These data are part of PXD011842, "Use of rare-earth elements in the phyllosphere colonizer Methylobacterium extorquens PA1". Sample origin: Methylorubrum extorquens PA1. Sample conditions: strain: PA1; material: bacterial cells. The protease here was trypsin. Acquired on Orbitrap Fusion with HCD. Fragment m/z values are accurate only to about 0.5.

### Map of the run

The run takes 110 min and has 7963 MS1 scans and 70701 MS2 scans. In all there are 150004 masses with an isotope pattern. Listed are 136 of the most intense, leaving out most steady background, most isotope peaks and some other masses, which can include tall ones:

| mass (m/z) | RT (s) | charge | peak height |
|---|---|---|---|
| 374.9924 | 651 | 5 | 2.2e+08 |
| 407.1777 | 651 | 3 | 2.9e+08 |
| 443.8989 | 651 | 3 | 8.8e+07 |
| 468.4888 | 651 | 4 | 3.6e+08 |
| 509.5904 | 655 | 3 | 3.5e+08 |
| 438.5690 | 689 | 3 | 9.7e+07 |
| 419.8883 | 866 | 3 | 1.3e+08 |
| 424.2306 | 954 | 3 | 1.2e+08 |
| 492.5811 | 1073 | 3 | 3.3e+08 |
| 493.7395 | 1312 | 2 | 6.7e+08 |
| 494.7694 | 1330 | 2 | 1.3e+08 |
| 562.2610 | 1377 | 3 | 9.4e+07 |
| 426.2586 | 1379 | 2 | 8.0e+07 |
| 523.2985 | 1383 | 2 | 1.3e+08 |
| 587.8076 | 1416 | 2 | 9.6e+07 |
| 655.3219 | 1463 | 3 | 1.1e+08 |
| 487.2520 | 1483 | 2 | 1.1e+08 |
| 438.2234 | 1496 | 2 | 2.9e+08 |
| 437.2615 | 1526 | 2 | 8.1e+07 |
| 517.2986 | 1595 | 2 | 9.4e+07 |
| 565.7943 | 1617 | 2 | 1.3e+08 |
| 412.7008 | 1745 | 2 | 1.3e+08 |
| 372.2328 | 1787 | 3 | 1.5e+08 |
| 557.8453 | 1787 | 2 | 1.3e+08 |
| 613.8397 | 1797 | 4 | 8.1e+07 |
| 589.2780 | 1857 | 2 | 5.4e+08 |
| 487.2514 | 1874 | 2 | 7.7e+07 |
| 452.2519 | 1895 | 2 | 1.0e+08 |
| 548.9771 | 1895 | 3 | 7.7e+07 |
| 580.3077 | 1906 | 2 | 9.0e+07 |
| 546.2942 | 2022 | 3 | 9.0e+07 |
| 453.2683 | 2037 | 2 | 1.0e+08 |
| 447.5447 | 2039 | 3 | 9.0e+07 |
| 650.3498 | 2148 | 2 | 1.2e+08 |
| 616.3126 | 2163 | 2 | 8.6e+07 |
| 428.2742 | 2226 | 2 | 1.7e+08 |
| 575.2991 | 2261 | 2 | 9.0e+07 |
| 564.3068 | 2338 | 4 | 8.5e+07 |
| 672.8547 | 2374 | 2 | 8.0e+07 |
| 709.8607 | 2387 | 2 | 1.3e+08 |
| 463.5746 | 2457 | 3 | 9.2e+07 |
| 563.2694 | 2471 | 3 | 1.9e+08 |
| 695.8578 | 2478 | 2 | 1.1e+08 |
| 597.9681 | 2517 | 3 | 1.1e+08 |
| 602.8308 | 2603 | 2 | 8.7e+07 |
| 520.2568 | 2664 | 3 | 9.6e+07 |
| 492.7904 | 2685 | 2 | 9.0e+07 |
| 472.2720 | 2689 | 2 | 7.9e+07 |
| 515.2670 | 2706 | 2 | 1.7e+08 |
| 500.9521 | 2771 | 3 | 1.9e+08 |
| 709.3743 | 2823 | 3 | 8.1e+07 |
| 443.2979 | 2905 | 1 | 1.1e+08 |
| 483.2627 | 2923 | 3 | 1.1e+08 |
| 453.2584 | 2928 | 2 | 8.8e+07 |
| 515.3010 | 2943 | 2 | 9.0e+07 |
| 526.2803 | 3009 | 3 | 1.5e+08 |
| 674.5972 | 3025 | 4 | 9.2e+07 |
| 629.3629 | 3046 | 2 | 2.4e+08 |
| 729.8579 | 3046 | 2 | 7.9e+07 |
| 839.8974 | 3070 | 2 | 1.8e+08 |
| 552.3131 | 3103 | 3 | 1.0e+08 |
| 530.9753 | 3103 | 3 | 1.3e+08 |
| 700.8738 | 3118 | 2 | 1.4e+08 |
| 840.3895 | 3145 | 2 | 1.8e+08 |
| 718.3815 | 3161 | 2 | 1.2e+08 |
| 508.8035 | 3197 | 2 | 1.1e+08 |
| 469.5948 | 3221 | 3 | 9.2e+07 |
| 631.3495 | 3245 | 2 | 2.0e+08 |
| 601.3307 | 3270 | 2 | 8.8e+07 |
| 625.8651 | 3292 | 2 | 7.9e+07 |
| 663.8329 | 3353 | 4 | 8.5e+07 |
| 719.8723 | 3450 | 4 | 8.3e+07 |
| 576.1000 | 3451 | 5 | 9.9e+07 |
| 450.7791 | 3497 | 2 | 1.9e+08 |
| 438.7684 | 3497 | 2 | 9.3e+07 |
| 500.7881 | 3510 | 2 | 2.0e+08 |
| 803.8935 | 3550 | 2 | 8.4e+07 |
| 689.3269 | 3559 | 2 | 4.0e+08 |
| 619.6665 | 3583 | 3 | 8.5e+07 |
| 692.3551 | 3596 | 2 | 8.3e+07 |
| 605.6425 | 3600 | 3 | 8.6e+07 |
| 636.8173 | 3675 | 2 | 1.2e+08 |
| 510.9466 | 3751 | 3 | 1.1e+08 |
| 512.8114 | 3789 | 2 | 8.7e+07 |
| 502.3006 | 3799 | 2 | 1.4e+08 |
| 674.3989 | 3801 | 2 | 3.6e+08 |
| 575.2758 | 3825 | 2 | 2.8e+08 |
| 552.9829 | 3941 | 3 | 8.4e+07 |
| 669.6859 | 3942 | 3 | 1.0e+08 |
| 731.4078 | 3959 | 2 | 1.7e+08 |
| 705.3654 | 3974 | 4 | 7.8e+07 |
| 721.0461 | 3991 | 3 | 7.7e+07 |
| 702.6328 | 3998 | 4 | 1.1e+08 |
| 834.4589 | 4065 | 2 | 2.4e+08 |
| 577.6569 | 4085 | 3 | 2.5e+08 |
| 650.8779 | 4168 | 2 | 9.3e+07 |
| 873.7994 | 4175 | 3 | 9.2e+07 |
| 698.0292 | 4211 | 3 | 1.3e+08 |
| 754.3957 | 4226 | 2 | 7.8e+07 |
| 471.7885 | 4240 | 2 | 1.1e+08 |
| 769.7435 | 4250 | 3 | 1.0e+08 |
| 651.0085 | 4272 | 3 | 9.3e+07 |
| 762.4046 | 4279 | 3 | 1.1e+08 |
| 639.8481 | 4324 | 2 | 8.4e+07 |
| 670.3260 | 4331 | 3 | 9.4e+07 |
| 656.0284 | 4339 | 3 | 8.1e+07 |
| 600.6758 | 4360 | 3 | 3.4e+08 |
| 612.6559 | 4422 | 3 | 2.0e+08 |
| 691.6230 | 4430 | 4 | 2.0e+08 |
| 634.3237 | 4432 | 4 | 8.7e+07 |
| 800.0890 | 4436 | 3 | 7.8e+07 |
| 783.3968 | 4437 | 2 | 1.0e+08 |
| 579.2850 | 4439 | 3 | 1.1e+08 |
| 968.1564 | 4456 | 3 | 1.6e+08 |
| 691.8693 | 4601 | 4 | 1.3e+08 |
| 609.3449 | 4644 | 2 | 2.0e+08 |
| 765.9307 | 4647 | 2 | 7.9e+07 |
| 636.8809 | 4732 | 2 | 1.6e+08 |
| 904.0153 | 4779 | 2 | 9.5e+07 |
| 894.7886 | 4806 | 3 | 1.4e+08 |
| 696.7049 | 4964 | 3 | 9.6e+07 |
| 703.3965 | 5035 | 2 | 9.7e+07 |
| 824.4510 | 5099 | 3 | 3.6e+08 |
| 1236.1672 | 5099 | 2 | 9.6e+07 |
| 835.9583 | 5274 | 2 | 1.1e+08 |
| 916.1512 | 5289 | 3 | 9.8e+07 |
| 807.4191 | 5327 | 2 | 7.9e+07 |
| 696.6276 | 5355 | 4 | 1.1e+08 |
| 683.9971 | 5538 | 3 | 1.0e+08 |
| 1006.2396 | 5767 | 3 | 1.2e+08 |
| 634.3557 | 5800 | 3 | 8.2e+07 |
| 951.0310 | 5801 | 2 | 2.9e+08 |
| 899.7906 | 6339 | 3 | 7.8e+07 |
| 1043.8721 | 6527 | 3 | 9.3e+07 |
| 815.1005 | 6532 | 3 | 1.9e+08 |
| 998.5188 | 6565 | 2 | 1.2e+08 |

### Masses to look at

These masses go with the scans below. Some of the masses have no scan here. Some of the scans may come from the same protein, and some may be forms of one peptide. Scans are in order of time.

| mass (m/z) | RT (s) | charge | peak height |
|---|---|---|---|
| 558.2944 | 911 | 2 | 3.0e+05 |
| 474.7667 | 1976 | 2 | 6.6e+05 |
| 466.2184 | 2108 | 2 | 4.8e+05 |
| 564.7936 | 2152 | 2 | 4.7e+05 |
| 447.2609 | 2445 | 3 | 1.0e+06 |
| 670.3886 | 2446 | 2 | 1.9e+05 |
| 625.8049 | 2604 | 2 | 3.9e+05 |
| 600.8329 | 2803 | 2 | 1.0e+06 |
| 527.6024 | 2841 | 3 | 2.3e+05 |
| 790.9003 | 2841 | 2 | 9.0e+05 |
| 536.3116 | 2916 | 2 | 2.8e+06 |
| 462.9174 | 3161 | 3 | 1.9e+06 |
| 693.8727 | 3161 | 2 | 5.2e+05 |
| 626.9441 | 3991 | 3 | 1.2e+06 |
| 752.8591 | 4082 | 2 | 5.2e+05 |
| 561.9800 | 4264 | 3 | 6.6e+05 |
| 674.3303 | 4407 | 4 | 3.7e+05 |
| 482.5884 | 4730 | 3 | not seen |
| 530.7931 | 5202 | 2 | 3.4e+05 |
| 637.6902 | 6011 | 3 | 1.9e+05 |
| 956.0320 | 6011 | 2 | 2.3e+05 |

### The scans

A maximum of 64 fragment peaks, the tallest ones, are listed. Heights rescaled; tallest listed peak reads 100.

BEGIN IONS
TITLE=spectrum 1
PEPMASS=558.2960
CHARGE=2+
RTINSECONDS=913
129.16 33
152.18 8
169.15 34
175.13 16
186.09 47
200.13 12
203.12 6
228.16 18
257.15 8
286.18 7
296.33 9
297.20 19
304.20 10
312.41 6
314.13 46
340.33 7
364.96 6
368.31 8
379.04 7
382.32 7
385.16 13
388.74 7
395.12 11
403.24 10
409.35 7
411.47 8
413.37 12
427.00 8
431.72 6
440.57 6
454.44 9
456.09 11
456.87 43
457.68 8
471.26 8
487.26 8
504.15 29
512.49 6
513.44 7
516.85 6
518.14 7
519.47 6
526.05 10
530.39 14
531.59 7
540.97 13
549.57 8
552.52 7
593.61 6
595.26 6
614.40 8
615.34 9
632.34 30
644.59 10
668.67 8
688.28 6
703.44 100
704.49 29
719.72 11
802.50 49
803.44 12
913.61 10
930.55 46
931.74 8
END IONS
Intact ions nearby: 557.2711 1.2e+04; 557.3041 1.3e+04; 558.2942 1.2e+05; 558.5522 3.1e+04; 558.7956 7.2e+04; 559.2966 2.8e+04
Explained peaks:
175.13 → y(1) +R
304.20 → y(2) +E
403.24 → y(3) +V
504.15 → y(4) +T
632.34 → y(5) +Q
703.44 → y(6) +A
802.50 → y(7) +V
930.55 → y(8) +Q
186.09 → b(2) +GQ
314.13 → b(3) +Q
413.37 → b(4) +V
487.26 → y(4)-NH3
614.40 → y(5)-H2O
615.34 → y(5)-NH3
169.15 → b(2)-NH3
297.20 → b(3)-NH3
595.26 → b(6)-NH3
385.16 → a(4) or y(3)-H2O
704.49 → y(6) iso1
803.44 → y(7) iso1
931.74 → y(8) iso1
Best candidate: GQQVAQTVER [99%]
From: Apolipoprotein A1/A4/E (TK0001_0848, A0A2N9AJV8, Methylorubrum extorquens)

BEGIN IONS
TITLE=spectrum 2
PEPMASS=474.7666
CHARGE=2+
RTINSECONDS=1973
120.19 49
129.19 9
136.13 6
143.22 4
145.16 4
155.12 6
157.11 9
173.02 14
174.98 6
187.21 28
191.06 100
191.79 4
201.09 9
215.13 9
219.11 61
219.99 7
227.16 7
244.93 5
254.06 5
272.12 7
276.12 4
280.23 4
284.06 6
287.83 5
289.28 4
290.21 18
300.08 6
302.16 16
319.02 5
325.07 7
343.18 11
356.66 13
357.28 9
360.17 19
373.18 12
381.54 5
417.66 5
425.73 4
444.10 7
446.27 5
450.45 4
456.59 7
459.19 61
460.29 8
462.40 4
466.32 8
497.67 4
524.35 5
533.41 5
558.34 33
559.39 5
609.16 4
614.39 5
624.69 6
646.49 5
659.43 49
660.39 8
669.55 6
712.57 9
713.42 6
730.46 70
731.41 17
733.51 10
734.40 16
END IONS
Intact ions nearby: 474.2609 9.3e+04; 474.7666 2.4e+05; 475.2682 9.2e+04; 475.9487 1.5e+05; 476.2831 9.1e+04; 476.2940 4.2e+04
Explained peaks:
289.28 → y(2) +NR
360.17 → y(3) +A
459.19 → y(4) +V
558.34 → y(5) +V
659.43 → y(6) +T
730.46 → y(7) +A
219.11 → b(2) +AF
290.21 → b(3) +A
660.39 → b(7)
157.11 → y(1)-H2O
343.18 → y(3)-NH3
201.09 → b(2)-H2O
373.18 → b(4)-H2O
191.06 → a(2)
120.19 → Imm-F
460.29 → y(4) iso1
559.39 → y(5) iso1
731.41 → y(7) iso1
Best candidate: AFATVVANR [99%]
From: Apolipoprotein A1/A4/E (TK0001_0848, A0A2N9AJV8, Methylorubrum extorquens)

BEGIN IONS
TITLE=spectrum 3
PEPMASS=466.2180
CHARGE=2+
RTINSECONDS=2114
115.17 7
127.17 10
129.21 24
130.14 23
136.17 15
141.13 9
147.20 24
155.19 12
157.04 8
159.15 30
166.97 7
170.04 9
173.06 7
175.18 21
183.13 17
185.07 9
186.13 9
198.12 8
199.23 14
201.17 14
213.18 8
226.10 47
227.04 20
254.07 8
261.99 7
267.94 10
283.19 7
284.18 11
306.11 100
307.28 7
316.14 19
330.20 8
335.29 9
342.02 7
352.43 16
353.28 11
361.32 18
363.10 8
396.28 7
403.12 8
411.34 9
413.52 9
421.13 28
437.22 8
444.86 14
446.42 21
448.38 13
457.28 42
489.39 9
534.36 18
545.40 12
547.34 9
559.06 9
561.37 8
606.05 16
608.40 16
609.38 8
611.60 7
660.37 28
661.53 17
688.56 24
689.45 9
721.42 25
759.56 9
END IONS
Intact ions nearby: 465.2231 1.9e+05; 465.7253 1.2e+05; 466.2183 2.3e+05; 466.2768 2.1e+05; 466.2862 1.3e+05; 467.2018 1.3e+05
Explained peaks:
175.18 → y(1) +R
306.11 → y(2) +M
421.13 → y(3) +D
534.36 → y(4) +L
267.94 → y(4) 2+
688.56 → y(6) +GP
157.04 → y(1)-H2O
403.12 → y(3)-H2O
226.10 → b(2)-H2O
283.19 → b(3)-H2O
284.18 → b(3)-NH3
608.40 → b(6)-H2O
457.28 → prec-H2O 2+
689.45 → y(6) iso1
Best candidate: QDGPLDMR [95%]
From: Ribosomal RNA small subunit methyltransferase H (rsmH, A9VW37, Methylorubrum extorquens)

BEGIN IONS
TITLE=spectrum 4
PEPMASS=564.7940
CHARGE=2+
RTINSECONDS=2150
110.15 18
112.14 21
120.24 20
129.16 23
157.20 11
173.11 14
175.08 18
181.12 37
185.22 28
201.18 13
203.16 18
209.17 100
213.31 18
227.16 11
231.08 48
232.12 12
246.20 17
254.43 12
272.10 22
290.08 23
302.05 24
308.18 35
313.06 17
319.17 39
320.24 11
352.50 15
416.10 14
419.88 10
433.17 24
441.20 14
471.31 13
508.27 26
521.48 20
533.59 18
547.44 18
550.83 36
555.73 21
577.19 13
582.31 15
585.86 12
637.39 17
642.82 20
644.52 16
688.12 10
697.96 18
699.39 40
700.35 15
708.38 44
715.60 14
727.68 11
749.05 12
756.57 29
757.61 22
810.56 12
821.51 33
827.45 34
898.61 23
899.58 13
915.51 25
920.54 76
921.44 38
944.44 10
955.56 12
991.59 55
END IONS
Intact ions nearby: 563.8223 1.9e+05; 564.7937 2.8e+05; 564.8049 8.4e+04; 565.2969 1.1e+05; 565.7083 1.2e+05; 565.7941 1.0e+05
Explained peaks:
175.08 → y(1) +R
508.27 → y(4) +AFD
637.39 → y(5) +E
319.17 → y(5) 2+
708.38 → y(6) +A
821.51 → y(7) +L
920.54 → y(8) +V
991.59 → y(9) +A
209.17 → b(2) +HA
308.18 → b(3) +V
157.20 → y(1)-H2O
181.12 → a(2)
290.08 → y(2) or b(3)-H2O
555.73 → prec-H2O 2+
120.24 → Imm-F
921.44 → y(8) iso1
Best candidate: HAVLAEAFDR [99%]
From: Apolipoprotein A1/A4/E (TK0001_0848, A0A2N9AJV8, Methylorubrum extorquens)

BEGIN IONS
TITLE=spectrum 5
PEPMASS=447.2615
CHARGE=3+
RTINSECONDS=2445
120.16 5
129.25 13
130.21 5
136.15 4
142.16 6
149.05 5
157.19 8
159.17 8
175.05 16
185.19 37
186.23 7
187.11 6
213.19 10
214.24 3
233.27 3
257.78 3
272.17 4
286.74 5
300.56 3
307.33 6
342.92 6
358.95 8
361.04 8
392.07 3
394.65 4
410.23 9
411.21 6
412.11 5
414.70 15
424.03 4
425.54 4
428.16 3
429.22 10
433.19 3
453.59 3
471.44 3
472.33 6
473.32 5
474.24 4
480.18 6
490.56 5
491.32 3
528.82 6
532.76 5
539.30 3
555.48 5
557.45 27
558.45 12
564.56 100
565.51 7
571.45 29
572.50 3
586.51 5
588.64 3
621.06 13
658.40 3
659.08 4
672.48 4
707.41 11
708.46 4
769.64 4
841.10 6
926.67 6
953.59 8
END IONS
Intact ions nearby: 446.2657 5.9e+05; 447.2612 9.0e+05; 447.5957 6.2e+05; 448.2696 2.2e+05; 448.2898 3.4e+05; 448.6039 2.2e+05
Explained peaks:
175.05 → y(1) +R
557.45 → y(5)
672.48 → y(6) +D
414.70 → y(7) 2+ +R
472.33 → y(8) 2+ +D
528.82 → y(9) 2+ +I
564.56 → y(10) 2+ +A
621.06 → y(11) 2+ +I
213.19 → b(2) +VI
539.30 → y(5)-H2O
185.19 → a(2)
558.45 → y(5) iso1
Best candidate: VIAIDRDPTAIR [99%]
From: Ribosomal RNA small subunit methyltransferase H (rsmH, A9VW37, Methylorubrum extorquens)

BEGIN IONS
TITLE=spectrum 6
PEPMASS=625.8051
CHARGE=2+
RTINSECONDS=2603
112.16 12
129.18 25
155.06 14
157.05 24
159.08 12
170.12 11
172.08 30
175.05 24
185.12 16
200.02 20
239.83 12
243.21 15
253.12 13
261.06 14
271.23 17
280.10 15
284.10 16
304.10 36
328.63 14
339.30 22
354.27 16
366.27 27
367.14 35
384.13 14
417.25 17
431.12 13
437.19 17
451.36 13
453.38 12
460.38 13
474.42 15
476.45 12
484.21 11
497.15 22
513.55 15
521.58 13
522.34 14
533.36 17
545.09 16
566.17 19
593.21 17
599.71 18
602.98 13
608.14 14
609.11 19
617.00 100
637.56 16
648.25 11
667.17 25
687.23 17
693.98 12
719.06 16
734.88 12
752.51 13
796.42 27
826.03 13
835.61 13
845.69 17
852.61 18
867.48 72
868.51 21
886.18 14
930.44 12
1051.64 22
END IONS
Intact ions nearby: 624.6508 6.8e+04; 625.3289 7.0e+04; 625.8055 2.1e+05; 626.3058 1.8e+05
Explained peaks:
175.05 → y(1) +R
304.10 → y(2) +E
566.17 → y(4) +FD
667.17 → y(5) +T
796.42 → y(6) +E
867.48 → y(7) +A
1051.64 → y(9) +AL
200.02 → b(2) +QA
271.23 → b(3) +A
384.13 → b(4) +L
157.05 → y(1)-H2O
253.12 → b(3)-H2O
366.27 → b(4)-H2O
367.14 → b(4)-NH3
437.19 → b(5)-H2O
930.44 → b(9)-NH3
172.08 → a(2)
243.21 → a(3)
617.00 → prec-H2O 2+
868.51 → y(7) iso1
Best candidate: QAALAETFDER [99%]
From: Apolipoprotein A1/A4/E (TK0001_0848, A0A2N9AJV8, Methylorubrum extorquens)

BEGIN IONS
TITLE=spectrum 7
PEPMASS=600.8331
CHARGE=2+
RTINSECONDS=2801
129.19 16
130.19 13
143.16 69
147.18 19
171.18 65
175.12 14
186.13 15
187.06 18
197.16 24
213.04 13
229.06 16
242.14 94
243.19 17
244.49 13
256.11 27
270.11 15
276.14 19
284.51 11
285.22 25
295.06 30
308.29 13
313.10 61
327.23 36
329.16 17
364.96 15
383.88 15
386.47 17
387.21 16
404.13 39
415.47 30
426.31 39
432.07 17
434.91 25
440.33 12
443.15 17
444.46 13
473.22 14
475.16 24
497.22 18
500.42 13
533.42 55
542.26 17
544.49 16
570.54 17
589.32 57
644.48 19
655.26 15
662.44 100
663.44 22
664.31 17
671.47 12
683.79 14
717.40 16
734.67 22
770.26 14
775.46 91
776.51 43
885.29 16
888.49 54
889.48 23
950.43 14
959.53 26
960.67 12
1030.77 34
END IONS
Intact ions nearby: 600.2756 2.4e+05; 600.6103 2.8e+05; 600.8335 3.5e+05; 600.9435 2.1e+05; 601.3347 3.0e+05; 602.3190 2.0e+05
Explained peaks:
175.12 → y(1) +R
404.13 → y(4) +GTA
533.42 → y(5) +E
662.44 → y(6) +E
775.46 → y(7) +I
888.49 → y(8) +L
959.53 → y(9) +A
1030.77 → y(10) +A
171.18 → b(2) +AV
242.14 → b(3) +A
313.10 → b(4) +A
426.31 → b(5) +L
387.21 → y(4)-NH3
143.16 → a(2)
285.22 → a(4)
663.44 → y(6) iso1
776.51 → y(7) iso1
889.48 → y(8) iso1
960.67 → y(9) iso1
Best candidate: AVAALIEEGTAR [99%]
From: Apolipoprotein A1/A4/E (TK0001_0848, A0A2N9AJV8, Methylorubrum extorquens)

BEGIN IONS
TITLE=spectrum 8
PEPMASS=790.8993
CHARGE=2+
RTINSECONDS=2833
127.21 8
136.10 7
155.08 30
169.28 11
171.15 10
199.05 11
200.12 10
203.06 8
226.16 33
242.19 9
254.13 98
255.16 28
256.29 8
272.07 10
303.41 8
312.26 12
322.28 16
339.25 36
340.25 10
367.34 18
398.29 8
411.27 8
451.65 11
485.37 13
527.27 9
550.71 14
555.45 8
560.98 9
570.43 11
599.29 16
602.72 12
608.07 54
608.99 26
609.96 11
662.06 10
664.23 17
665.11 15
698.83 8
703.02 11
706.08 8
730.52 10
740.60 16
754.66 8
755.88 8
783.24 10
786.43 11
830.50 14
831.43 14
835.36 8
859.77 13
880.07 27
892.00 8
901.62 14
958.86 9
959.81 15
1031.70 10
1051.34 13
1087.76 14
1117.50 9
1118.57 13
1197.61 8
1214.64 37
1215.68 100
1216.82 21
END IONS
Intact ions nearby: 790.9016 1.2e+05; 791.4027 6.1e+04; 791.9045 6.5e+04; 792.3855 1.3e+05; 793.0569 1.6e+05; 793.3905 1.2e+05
Explained peaks:
272.07 → y(2) +PR
485.37 → y(4) +VN
830.50 → y(7) +ETD
901.62 → y(8) +A
1117.50 → y(10) +SE
1214.64 → y(11) +P
608.07 → y(11) 2+
155.08 → b(2) +GP
254.13 → b(3) +V
367.34 → b(4) +L
1197.61 → y(11)-NH3
127.21 → a(2)
226.16 → a(3)
339.25 → a(4)
Best candidate: GPVLPSEAETDVNPR [99%]
From: Ribosomal RNA small subunit methyltransferase H (rsmH, A9VW37, Methylorubrum extorquens)

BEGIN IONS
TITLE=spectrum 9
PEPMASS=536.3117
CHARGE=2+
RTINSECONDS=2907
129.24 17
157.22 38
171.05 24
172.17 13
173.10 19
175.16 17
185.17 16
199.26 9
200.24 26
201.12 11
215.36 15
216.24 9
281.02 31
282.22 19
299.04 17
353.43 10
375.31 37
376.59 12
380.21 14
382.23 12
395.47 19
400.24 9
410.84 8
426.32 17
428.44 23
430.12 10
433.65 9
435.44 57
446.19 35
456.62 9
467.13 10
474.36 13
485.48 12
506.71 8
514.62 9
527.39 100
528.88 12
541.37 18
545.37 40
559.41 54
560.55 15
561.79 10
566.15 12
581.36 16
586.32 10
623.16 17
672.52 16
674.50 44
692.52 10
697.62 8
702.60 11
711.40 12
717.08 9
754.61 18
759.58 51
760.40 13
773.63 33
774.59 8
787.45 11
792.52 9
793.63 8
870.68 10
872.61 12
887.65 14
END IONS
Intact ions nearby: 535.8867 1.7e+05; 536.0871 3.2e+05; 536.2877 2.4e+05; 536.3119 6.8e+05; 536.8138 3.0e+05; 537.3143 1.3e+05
Explained peaks:
175.16 → y(1) +R
375.31 → y(3) +LS
474.36 → y(4) +V
545.37 → y(5) +A
674.50 → y(6) +E
773.63 → y(7) +V
872.61 → y(8) +V
200.24 → b(2) +QA
697.62 → b(7)
157.22 → y(1)-H2O
380.21 → b(4)-H2O
581.36 → b(6)-NH3
792.52 → b(8)-H2O
774.59 → y(7) iso1
Best candidate: QAVVEAVLSR [99%]
From: Apolipoprotein A1/A4/E (TK0001_0848, A0A2N9AJV8, Methylorubrum extorquens)

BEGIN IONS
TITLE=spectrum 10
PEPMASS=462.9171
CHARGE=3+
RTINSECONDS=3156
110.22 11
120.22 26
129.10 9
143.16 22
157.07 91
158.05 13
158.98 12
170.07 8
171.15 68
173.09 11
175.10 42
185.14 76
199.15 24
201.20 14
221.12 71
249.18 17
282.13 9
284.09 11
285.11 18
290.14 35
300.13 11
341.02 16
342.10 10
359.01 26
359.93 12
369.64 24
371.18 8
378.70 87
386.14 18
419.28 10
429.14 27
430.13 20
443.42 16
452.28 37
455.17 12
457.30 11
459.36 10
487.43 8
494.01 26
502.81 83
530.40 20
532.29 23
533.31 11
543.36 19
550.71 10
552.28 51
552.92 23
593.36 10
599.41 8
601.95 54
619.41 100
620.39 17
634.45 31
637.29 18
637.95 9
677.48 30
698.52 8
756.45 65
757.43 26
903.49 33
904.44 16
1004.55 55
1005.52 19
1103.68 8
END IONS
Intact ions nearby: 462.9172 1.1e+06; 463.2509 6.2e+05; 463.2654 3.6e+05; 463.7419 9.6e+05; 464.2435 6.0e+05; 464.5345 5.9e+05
Explained peaks:
175.10 → y(1) +R
290.14 → y(2) +D
419.28 → y(3) +E
532.29 → y(4) +L
619.41 → y(5) +S
756.45 → y(6) +H
378.70 → y(6) 2+
903.49 → y(7) +F
452.28 → y(7) 2+
1004.55 → y(8) +T
502.81 → y(8) 2+
1103.68 → y(9) +V
552.28 → y(9) 2+
601.95 → y(10) 2+ +V
637.29 → y(11) 2+ +A
185.14 → b(2) +LA
443.42 → y(7)-H2O 2+
543.36 → y(9)-H2O 2+
157.07 → y(1)-H2O or a(2)
457.30 → prec-H2O 3+
110.22 → Imm-H
120.22 → Imm-F
620.39 → y(5) iso1
757.43 → y(6) iso1
904.44 → y(7) iso1
1005.52 → y(8) iso1
Best candidate: LAVVTFHSLEDR [99%]
From: Ribosomal RNA small subunit methyltransferase H (rsmH, A9VW37, Methylorubrum extorquens)

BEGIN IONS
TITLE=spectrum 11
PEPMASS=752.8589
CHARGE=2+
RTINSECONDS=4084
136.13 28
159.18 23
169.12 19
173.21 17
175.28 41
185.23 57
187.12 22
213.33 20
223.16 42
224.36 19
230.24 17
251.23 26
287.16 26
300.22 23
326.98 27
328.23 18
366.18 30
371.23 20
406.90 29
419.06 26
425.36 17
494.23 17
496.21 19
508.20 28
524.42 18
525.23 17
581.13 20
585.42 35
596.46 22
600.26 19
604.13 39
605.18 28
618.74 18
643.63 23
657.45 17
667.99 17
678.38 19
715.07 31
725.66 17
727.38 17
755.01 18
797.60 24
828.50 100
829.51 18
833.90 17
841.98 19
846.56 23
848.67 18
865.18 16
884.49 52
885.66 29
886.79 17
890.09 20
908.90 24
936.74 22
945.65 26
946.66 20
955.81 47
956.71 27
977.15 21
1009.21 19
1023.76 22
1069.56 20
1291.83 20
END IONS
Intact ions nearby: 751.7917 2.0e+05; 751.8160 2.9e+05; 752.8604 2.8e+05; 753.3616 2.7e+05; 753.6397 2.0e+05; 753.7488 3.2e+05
Explained peaks:
175.28 → y(1) +R
425.36 → y(3) +SY
524.42 → y(4) +V
797.60 → y(7) +AMA
884.49 → y(8) +S
955.81 → y(9) +A
251.23 → b(2) +SY
366.18 → b(3) +D
223.16 → a(2)
136.13 → Imm-Y
885.66 → y(8) iso1
956.71 → y(9) iso1
Best candidate: SYDAIASAMAVSYR [99%]
From: Response regulator transcription factor (KEC54_23205, A0AAX3WFF5, Methylorubrum extorquens)

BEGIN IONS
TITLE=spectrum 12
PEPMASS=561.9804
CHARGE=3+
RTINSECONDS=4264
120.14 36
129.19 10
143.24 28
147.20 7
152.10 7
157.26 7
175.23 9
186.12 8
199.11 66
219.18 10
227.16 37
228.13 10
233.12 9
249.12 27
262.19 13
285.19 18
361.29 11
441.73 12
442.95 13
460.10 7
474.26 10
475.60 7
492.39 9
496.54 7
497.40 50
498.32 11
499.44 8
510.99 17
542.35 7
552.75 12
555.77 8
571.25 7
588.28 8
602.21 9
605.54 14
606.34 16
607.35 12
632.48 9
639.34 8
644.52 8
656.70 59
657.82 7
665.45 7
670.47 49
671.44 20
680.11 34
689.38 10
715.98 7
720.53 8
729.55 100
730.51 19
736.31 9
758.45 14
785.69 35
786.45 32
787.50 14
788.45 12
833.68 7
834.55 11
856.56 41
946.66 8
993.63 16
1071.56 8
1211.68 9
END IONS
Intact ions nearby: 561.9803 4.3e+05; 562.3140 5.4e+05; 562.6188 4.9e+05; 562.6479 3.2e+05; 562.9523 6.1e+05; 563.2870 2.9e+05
Explained peaks:
175.23 → y(1) +R
262.19 → y(2) +S
361.29 → y(3) +V
474.26 → y(4) +L
670.47 → y(6) +PV
856.56 → y(8) +AD
993.63 → y(9) +H
497.40 → y(9) 2+
1211.68 → y(11) +SM
680.11 → y(12) 2+ +F
729.55 → y(13) 2+ +V
227.16 → b(2) +IL
157.26 → y(1)-H2O
720.53 → y(13)-H2O 2+
542.35 → b(5)-H2O
199.11 → a(2)
785.69 → y(14) 2+ or y(7)
120.14 → Imm-F
671.44 → y(6) iso1
Best candidate: ILVFSMHADPVLVSR [99%]
From: Response regulator transcription factor (KEC54_23205, A0AAX3WFF5, Methylorubrum extorquens)

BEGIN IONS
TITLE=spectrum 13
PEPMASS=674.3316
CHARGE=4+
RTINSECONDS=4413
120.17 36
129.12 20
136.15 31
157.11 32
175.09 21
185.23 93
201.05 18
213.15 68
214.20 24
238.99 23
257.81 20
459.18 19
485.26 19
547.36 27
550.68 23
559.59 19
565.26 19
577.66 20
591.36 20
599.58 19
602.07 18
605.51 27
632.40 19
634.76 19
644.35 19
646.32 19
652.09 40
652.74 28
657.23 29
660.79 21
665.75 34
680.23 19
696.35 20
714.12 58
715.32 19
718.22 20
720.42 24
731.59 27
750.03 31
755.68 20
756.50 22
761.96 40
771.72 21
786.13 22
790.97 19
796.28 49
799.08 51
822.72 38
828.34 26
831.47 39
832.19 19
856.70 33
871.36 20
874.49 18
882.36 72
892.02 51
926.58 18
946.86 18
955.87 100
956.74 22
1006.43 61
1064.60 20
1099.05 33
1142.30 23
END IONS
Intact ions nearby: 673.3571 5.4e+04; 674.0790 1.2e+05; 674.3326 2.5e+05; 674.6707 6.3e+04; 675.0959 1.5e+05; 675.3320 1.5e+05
Explained peaks:
175.09 → y(1) +R
831.47 → b(8)
652.09 → b(13) 2+
157.11 → y(1)-H2O
756.50 → y(6)-NH3
459.18 → b(4)-H2O
136.15 → Imm-Y
Best candidate: QNAYAALVDDGIAQM[Oxidation]GRMLEERAR [20%]; or QNAYAALVDDGIAQMGRM[Oxidation]LEERAR [5%]
The fragments leave the site open.
From: Apolipoprotein A1/A4/E (TK0001_0848, A0A2N9AJV8, Methylorubrum extorquens), if the peptide is right

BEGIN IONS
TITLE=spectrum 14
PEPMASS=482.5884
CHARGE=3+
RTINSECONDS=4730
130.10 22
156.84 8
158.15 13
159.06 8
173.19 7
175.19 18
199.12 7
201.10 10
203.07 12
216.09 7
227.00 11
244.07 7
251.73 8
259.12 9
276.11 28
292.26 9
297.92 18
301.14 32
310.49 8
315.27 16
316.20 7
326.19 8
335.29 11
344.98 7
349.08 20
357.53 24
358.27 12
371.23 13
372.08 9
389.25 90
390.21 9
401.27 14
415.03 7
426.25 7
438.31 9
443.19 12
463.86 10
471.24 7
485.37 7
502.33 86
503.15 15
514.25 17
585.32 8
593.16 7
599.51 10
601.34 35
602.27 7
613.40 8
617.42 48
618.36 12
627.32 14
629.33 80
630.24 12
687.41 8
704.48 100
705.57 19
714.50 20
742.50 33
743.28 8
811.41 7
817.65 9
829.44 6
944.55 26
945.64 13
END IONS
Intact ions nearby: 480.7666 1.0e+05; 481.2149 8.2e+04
Explained peaks:
175.19 → y(1) +R
276.11 → y(2) +T
389.25 → y(3) +L
251.73 → y(4) 2+ +L
617.42 → y(5) +D
704.48 → y(6) +S
817.65 → y(7) +L
443.19 → b(4)
629.33 → b(5) +W
315.27 → b(5) 2+
742.50 → b(6) +L
829.44 → b(7) +S
944.55 → b(8) +D
158.15 → y(1)-NH3
259.12 → y(2)-NH3
485.37 → y(4)-NH3
426.25 → b(4)-NH3
811.41 → b(7)-H2O
463.86 → b(8)-H2O 2+
358.27 → a(3)
601.34 → a(5)
502.33 → y(4) or y(8) 2+
390.21 → y(3) iso1
618.36 → y(5) iso1
630.24 → b(5) iso1
705.57 → y(6) iso1
945.64 → b(8) iso1
Best candidate: DNRGWLSDLLTR [99%]
From: Apolipoprotein A1/A4/E (TK0001_0848, A0A2N9AJV8, Methylorubrum extorquens)

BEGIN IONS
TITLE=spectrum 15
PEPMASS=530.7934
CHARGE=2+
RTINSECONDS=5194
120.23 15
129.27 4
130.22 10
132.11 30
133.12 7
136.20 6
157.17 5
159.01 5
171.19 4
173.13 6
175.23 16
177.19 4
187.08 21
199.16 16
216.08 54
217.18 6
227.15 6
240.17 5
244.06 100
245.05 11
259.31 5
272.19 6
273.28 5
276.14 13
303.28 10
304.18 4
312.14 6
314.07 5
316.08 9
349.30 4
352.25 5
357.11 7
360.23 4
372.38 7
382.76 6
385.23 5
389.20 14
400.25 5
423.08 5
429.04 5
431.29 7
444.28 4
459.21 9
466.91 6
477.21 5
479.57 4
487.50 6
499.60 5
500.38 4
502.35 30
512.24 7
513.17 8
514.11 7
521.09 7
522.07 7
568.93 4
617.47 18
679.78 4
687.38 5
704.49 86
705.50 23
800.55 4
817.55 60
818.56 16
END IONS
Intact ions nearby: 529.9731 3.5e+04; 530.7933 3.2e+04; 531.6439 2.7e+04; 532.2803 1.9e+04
Compared with scan 14, this peptide measures about 385.17 Da lighter. Shared peaks include scan 14's y(1), y(2), y(3), y(5), y(6) and y(7). Moved by the same mass: scan 14's b(5) to 244.06 (b(2) here), b(6) to 357.11 (b(3) here), b(7) to 444.28 (b(4) here).
Explained peaks:
175.23 → y(1) +R
276.14 → y(2) +T
389.20 → y(3) +L
502.35 → y(4) +L
617.47 → y(5) +D
704.49 → y(6) +S
817.55 → y(7) +L
244.06 → b(2) +GW
357.11 → b(3) +L
444.28 → b(4) +S
157.17 → y(1)-H2O
687.38 → y(6)-NH3
800.55 → y(7)-NH3
216.08 → a(2)
159.01 → Imm-W
705.50 → y(6) iso1
818.56 → y(7) iso1
Best candidate: GWLSDLLTR [99%]
From: Apolipoprotein A1/A4/E (TK0001_0848, A0A2N9AJV8, Methylorubrum extorquens)

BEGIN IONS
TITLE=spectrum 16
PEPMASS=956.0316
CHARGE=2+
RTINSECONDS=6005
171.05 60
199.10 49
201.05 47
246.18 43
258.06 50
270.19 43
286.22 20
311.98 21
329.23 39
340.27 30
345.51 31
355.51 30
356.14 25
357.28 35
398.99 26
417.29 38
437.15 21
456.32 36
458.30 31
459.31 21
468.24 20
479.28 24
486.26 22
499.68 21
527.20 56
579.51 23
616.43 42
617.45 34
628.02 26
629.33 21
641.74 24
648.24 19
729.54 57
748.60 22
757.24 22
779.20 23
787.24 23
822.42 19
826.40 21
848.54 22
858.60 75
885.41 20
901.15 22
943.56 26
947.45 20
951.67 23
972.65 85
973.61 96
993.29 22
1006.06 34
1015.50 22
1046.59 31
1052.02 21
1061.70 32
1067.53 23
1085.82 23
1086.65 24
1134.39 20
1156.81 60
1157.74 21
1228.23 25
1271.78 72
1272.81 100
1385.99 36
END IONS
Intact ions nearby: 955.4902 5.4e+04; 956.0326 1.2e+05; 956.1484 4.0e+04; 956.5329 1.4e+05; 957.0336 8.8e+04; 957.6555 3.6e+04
Explained peaks:
246.18 → y(2) +AR
458.30 → y(4) +LV
616.43 → y(6) +SA
729.54 → y(7) +L
858.60 → y(8) +E
972.65 → y(9) +N
1085.82 → y(10) +L
1156.81 → y(11) +A
1271.78 → y(12) +D
757.24 → y(14) 2+ +QI
199.10 → b(2) +VV
270.19 → b(3) +A
527.20 → b(5) +EQ
826.40 → b(8) +IDA
171.05 → a(2)
1157.74 → y(11) iso1
Best candidate: VVAEQIDALNELSALVAR [99%]
From: Apolipoprotein A1/A4/E (TK0001_0848, A0A2N9AJV8, Methylorubrum extorquens)

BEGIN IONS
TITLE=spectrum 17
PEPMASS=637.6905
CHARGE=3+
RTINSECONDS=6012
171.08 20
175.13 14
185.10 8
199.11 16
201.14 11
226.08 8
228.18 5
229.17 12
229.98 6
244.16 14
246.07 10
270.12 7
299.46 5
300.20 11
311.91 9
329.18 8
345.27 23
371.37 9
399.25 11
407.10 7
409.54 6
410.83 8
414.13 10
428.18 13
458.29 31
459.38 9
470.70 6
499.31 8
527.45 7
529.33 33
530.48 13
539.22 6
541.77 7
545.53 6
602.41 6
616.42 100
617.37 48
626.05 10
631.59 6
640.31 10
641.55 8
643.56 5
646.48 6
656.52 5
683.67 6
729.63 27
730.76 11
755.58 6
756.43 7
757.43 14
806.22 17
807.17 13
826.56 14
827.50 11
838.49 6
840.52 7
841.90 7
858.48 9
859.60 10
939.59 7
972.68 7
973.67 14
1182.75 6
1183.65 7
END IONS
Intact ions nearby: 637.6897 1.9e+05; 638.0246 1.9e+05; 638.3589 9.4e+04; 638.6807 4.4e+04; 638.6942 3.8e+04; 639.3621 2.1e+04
Same neutral mass as scan 16, at another charge and at about the same time. Shared peaks include that scan's b(3), b(8), y(2), y(4), y(6), y(7), y(8) and y(9).
Explained peaks:
175.13 → y(1) +R
246.07 → y(2) +A
345.27 → y(3) +V
458.29 → y(4) +L
529.33 → y(5) +A
616.42 → y(6) +S
729.63 → y(7) +L
858.48 → y(8) +E
972.68 → y(9) +N
199.11 → b(2) +VV
270.12 → b(3) +A
399.25 → b(4) +E
640.31 → b(6) +QI
826.56 → b(8) +DA
939.59 → b(9) +L
1182.75 → b(11) +NE
228.18 → y(2)-H2O
229.17 → y(2)-NH3
840.52 → y(8)-H2O
171.08 → a(2)
499.31 → a(5)
459.38 → y(4) iso1
530.48 → y(5) iso1
617.37 → y(6) iso1
730.76 → y(7) iso1
Best candidate: VVAEQIDALNELSALVAR [99%]
From: Apolipoprotein A1/A4/E (TK0001_0848, A0A2N9AJV8, Methylorubrum extorquens)

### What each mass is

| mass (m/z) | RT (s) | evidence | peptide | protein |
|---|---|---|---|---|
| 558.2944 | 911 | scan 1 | GQQVAQTVER | Apolipoprotein A1/A4/E (A0A2N9AJV8) |
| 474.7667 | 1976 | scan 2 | AFATVVANR | Apolipoprotein A1/A4/E (A0A2N9AJV8) |
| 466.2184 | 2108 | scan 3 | QDGPLDMR | rsmH |
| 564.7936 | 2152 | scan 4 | HAVLAEAFDR | Apolipoprotein A1/A4/E (A0A2N9AJV8) |
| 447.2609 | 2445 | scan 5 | VIAIDRDPTAIR | rsmH |
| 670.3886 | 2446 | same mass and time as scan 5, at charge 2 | VIAIDRDPTAIR | rsmH |
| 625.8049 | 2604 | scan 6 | QAALAETFDER | Apolipoprotein A1/A4/E (A0A2N9AJV8) |
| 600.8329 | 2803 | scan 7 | AVAALIEEGTAR | Apolipoprotein A1/A4/E (A0A2N9AJV8) |
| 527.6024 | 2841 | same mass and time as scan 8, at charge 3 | GPVLPSEAETDVNPR | rsmH |
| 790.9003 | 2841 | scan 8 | GPVLPSEAETDVNPR | rsmH |
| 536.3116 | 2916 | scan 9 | QAVVEAVLSR | Apolipoprotein A1/A4/E (A0A2N9AJV8) |
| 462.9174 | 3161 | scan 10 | LAVVTFHSLEDR | rsmH |
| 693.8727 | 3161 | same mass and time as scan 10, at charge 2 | LAVVTFHSLEDR | rsmH |
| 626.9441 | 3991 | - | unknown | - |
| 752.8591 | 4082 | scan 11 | SYDAIASAMAVSYR | Response regulator transcription factor (A0AAX3WFF5) |
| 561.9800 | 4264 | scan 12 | ILVFSMHADPVLVSR | Response regulator transcription factor (A0AAX3WFF5) |
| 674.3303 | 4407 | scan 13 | QNAYAALVDDGIAQM[Oxidation]GRMLEERAR (only a guess) | Apolipoprotein A1/A4/E (A0A2N9AJV8), if the peptide is right |
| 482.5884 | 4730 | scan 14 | DNRGWLSDLLTR | Apolipoprotein A1/A4/E (A0A2N9AJV8) |
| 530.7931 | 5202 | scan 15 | GWLSDLLTR | Apolipoprotein A1/A4/E (A0A2N9AJV8) |
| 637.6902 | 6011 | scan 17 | VVAEQIDALNELSALVAR | Apolipoprotein A1/A4/E (A0A2N9AJV8) |
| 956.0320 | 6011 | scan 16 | VVAEQIDALNELSALVAR | Apolipoprotein A1/A4/E (A0A2N9AJV8) |

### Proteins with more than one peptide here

- Scans 1, 2, 4, 6, 7, 9, 14, 15, 16 and 17: 9 peptides of Apolipoprotein A1/A4/E (TK0001_0848, A0A2N9AJV8, Methylorubrum extorquens). These scans cover residues 1787-1796, 1888-1896, 1946-1957, 2113-2122, 2149-2159, 2410-2419, 2557-2574 and 2655-2666 of its 3033 residues. Scan 13 may belong here too.
- Scans 3, 5, 8 and 10: 4 peptides of Ribosomal RNA small subunit methyltransferase H (rsmH, A9VW37, Methylorubrum extorquens). These scans cover residues 63-74, 134-141, 250-261 and 298-312 of its 351 residues.
- Scans 11 and 12: 2 peptides of Response regulator transcription factor (KEC54_23205, A0AAX3WFF5, Methylorubrum extorquens). These scans cover residues 93-107 and 179-192 of its 225 residues.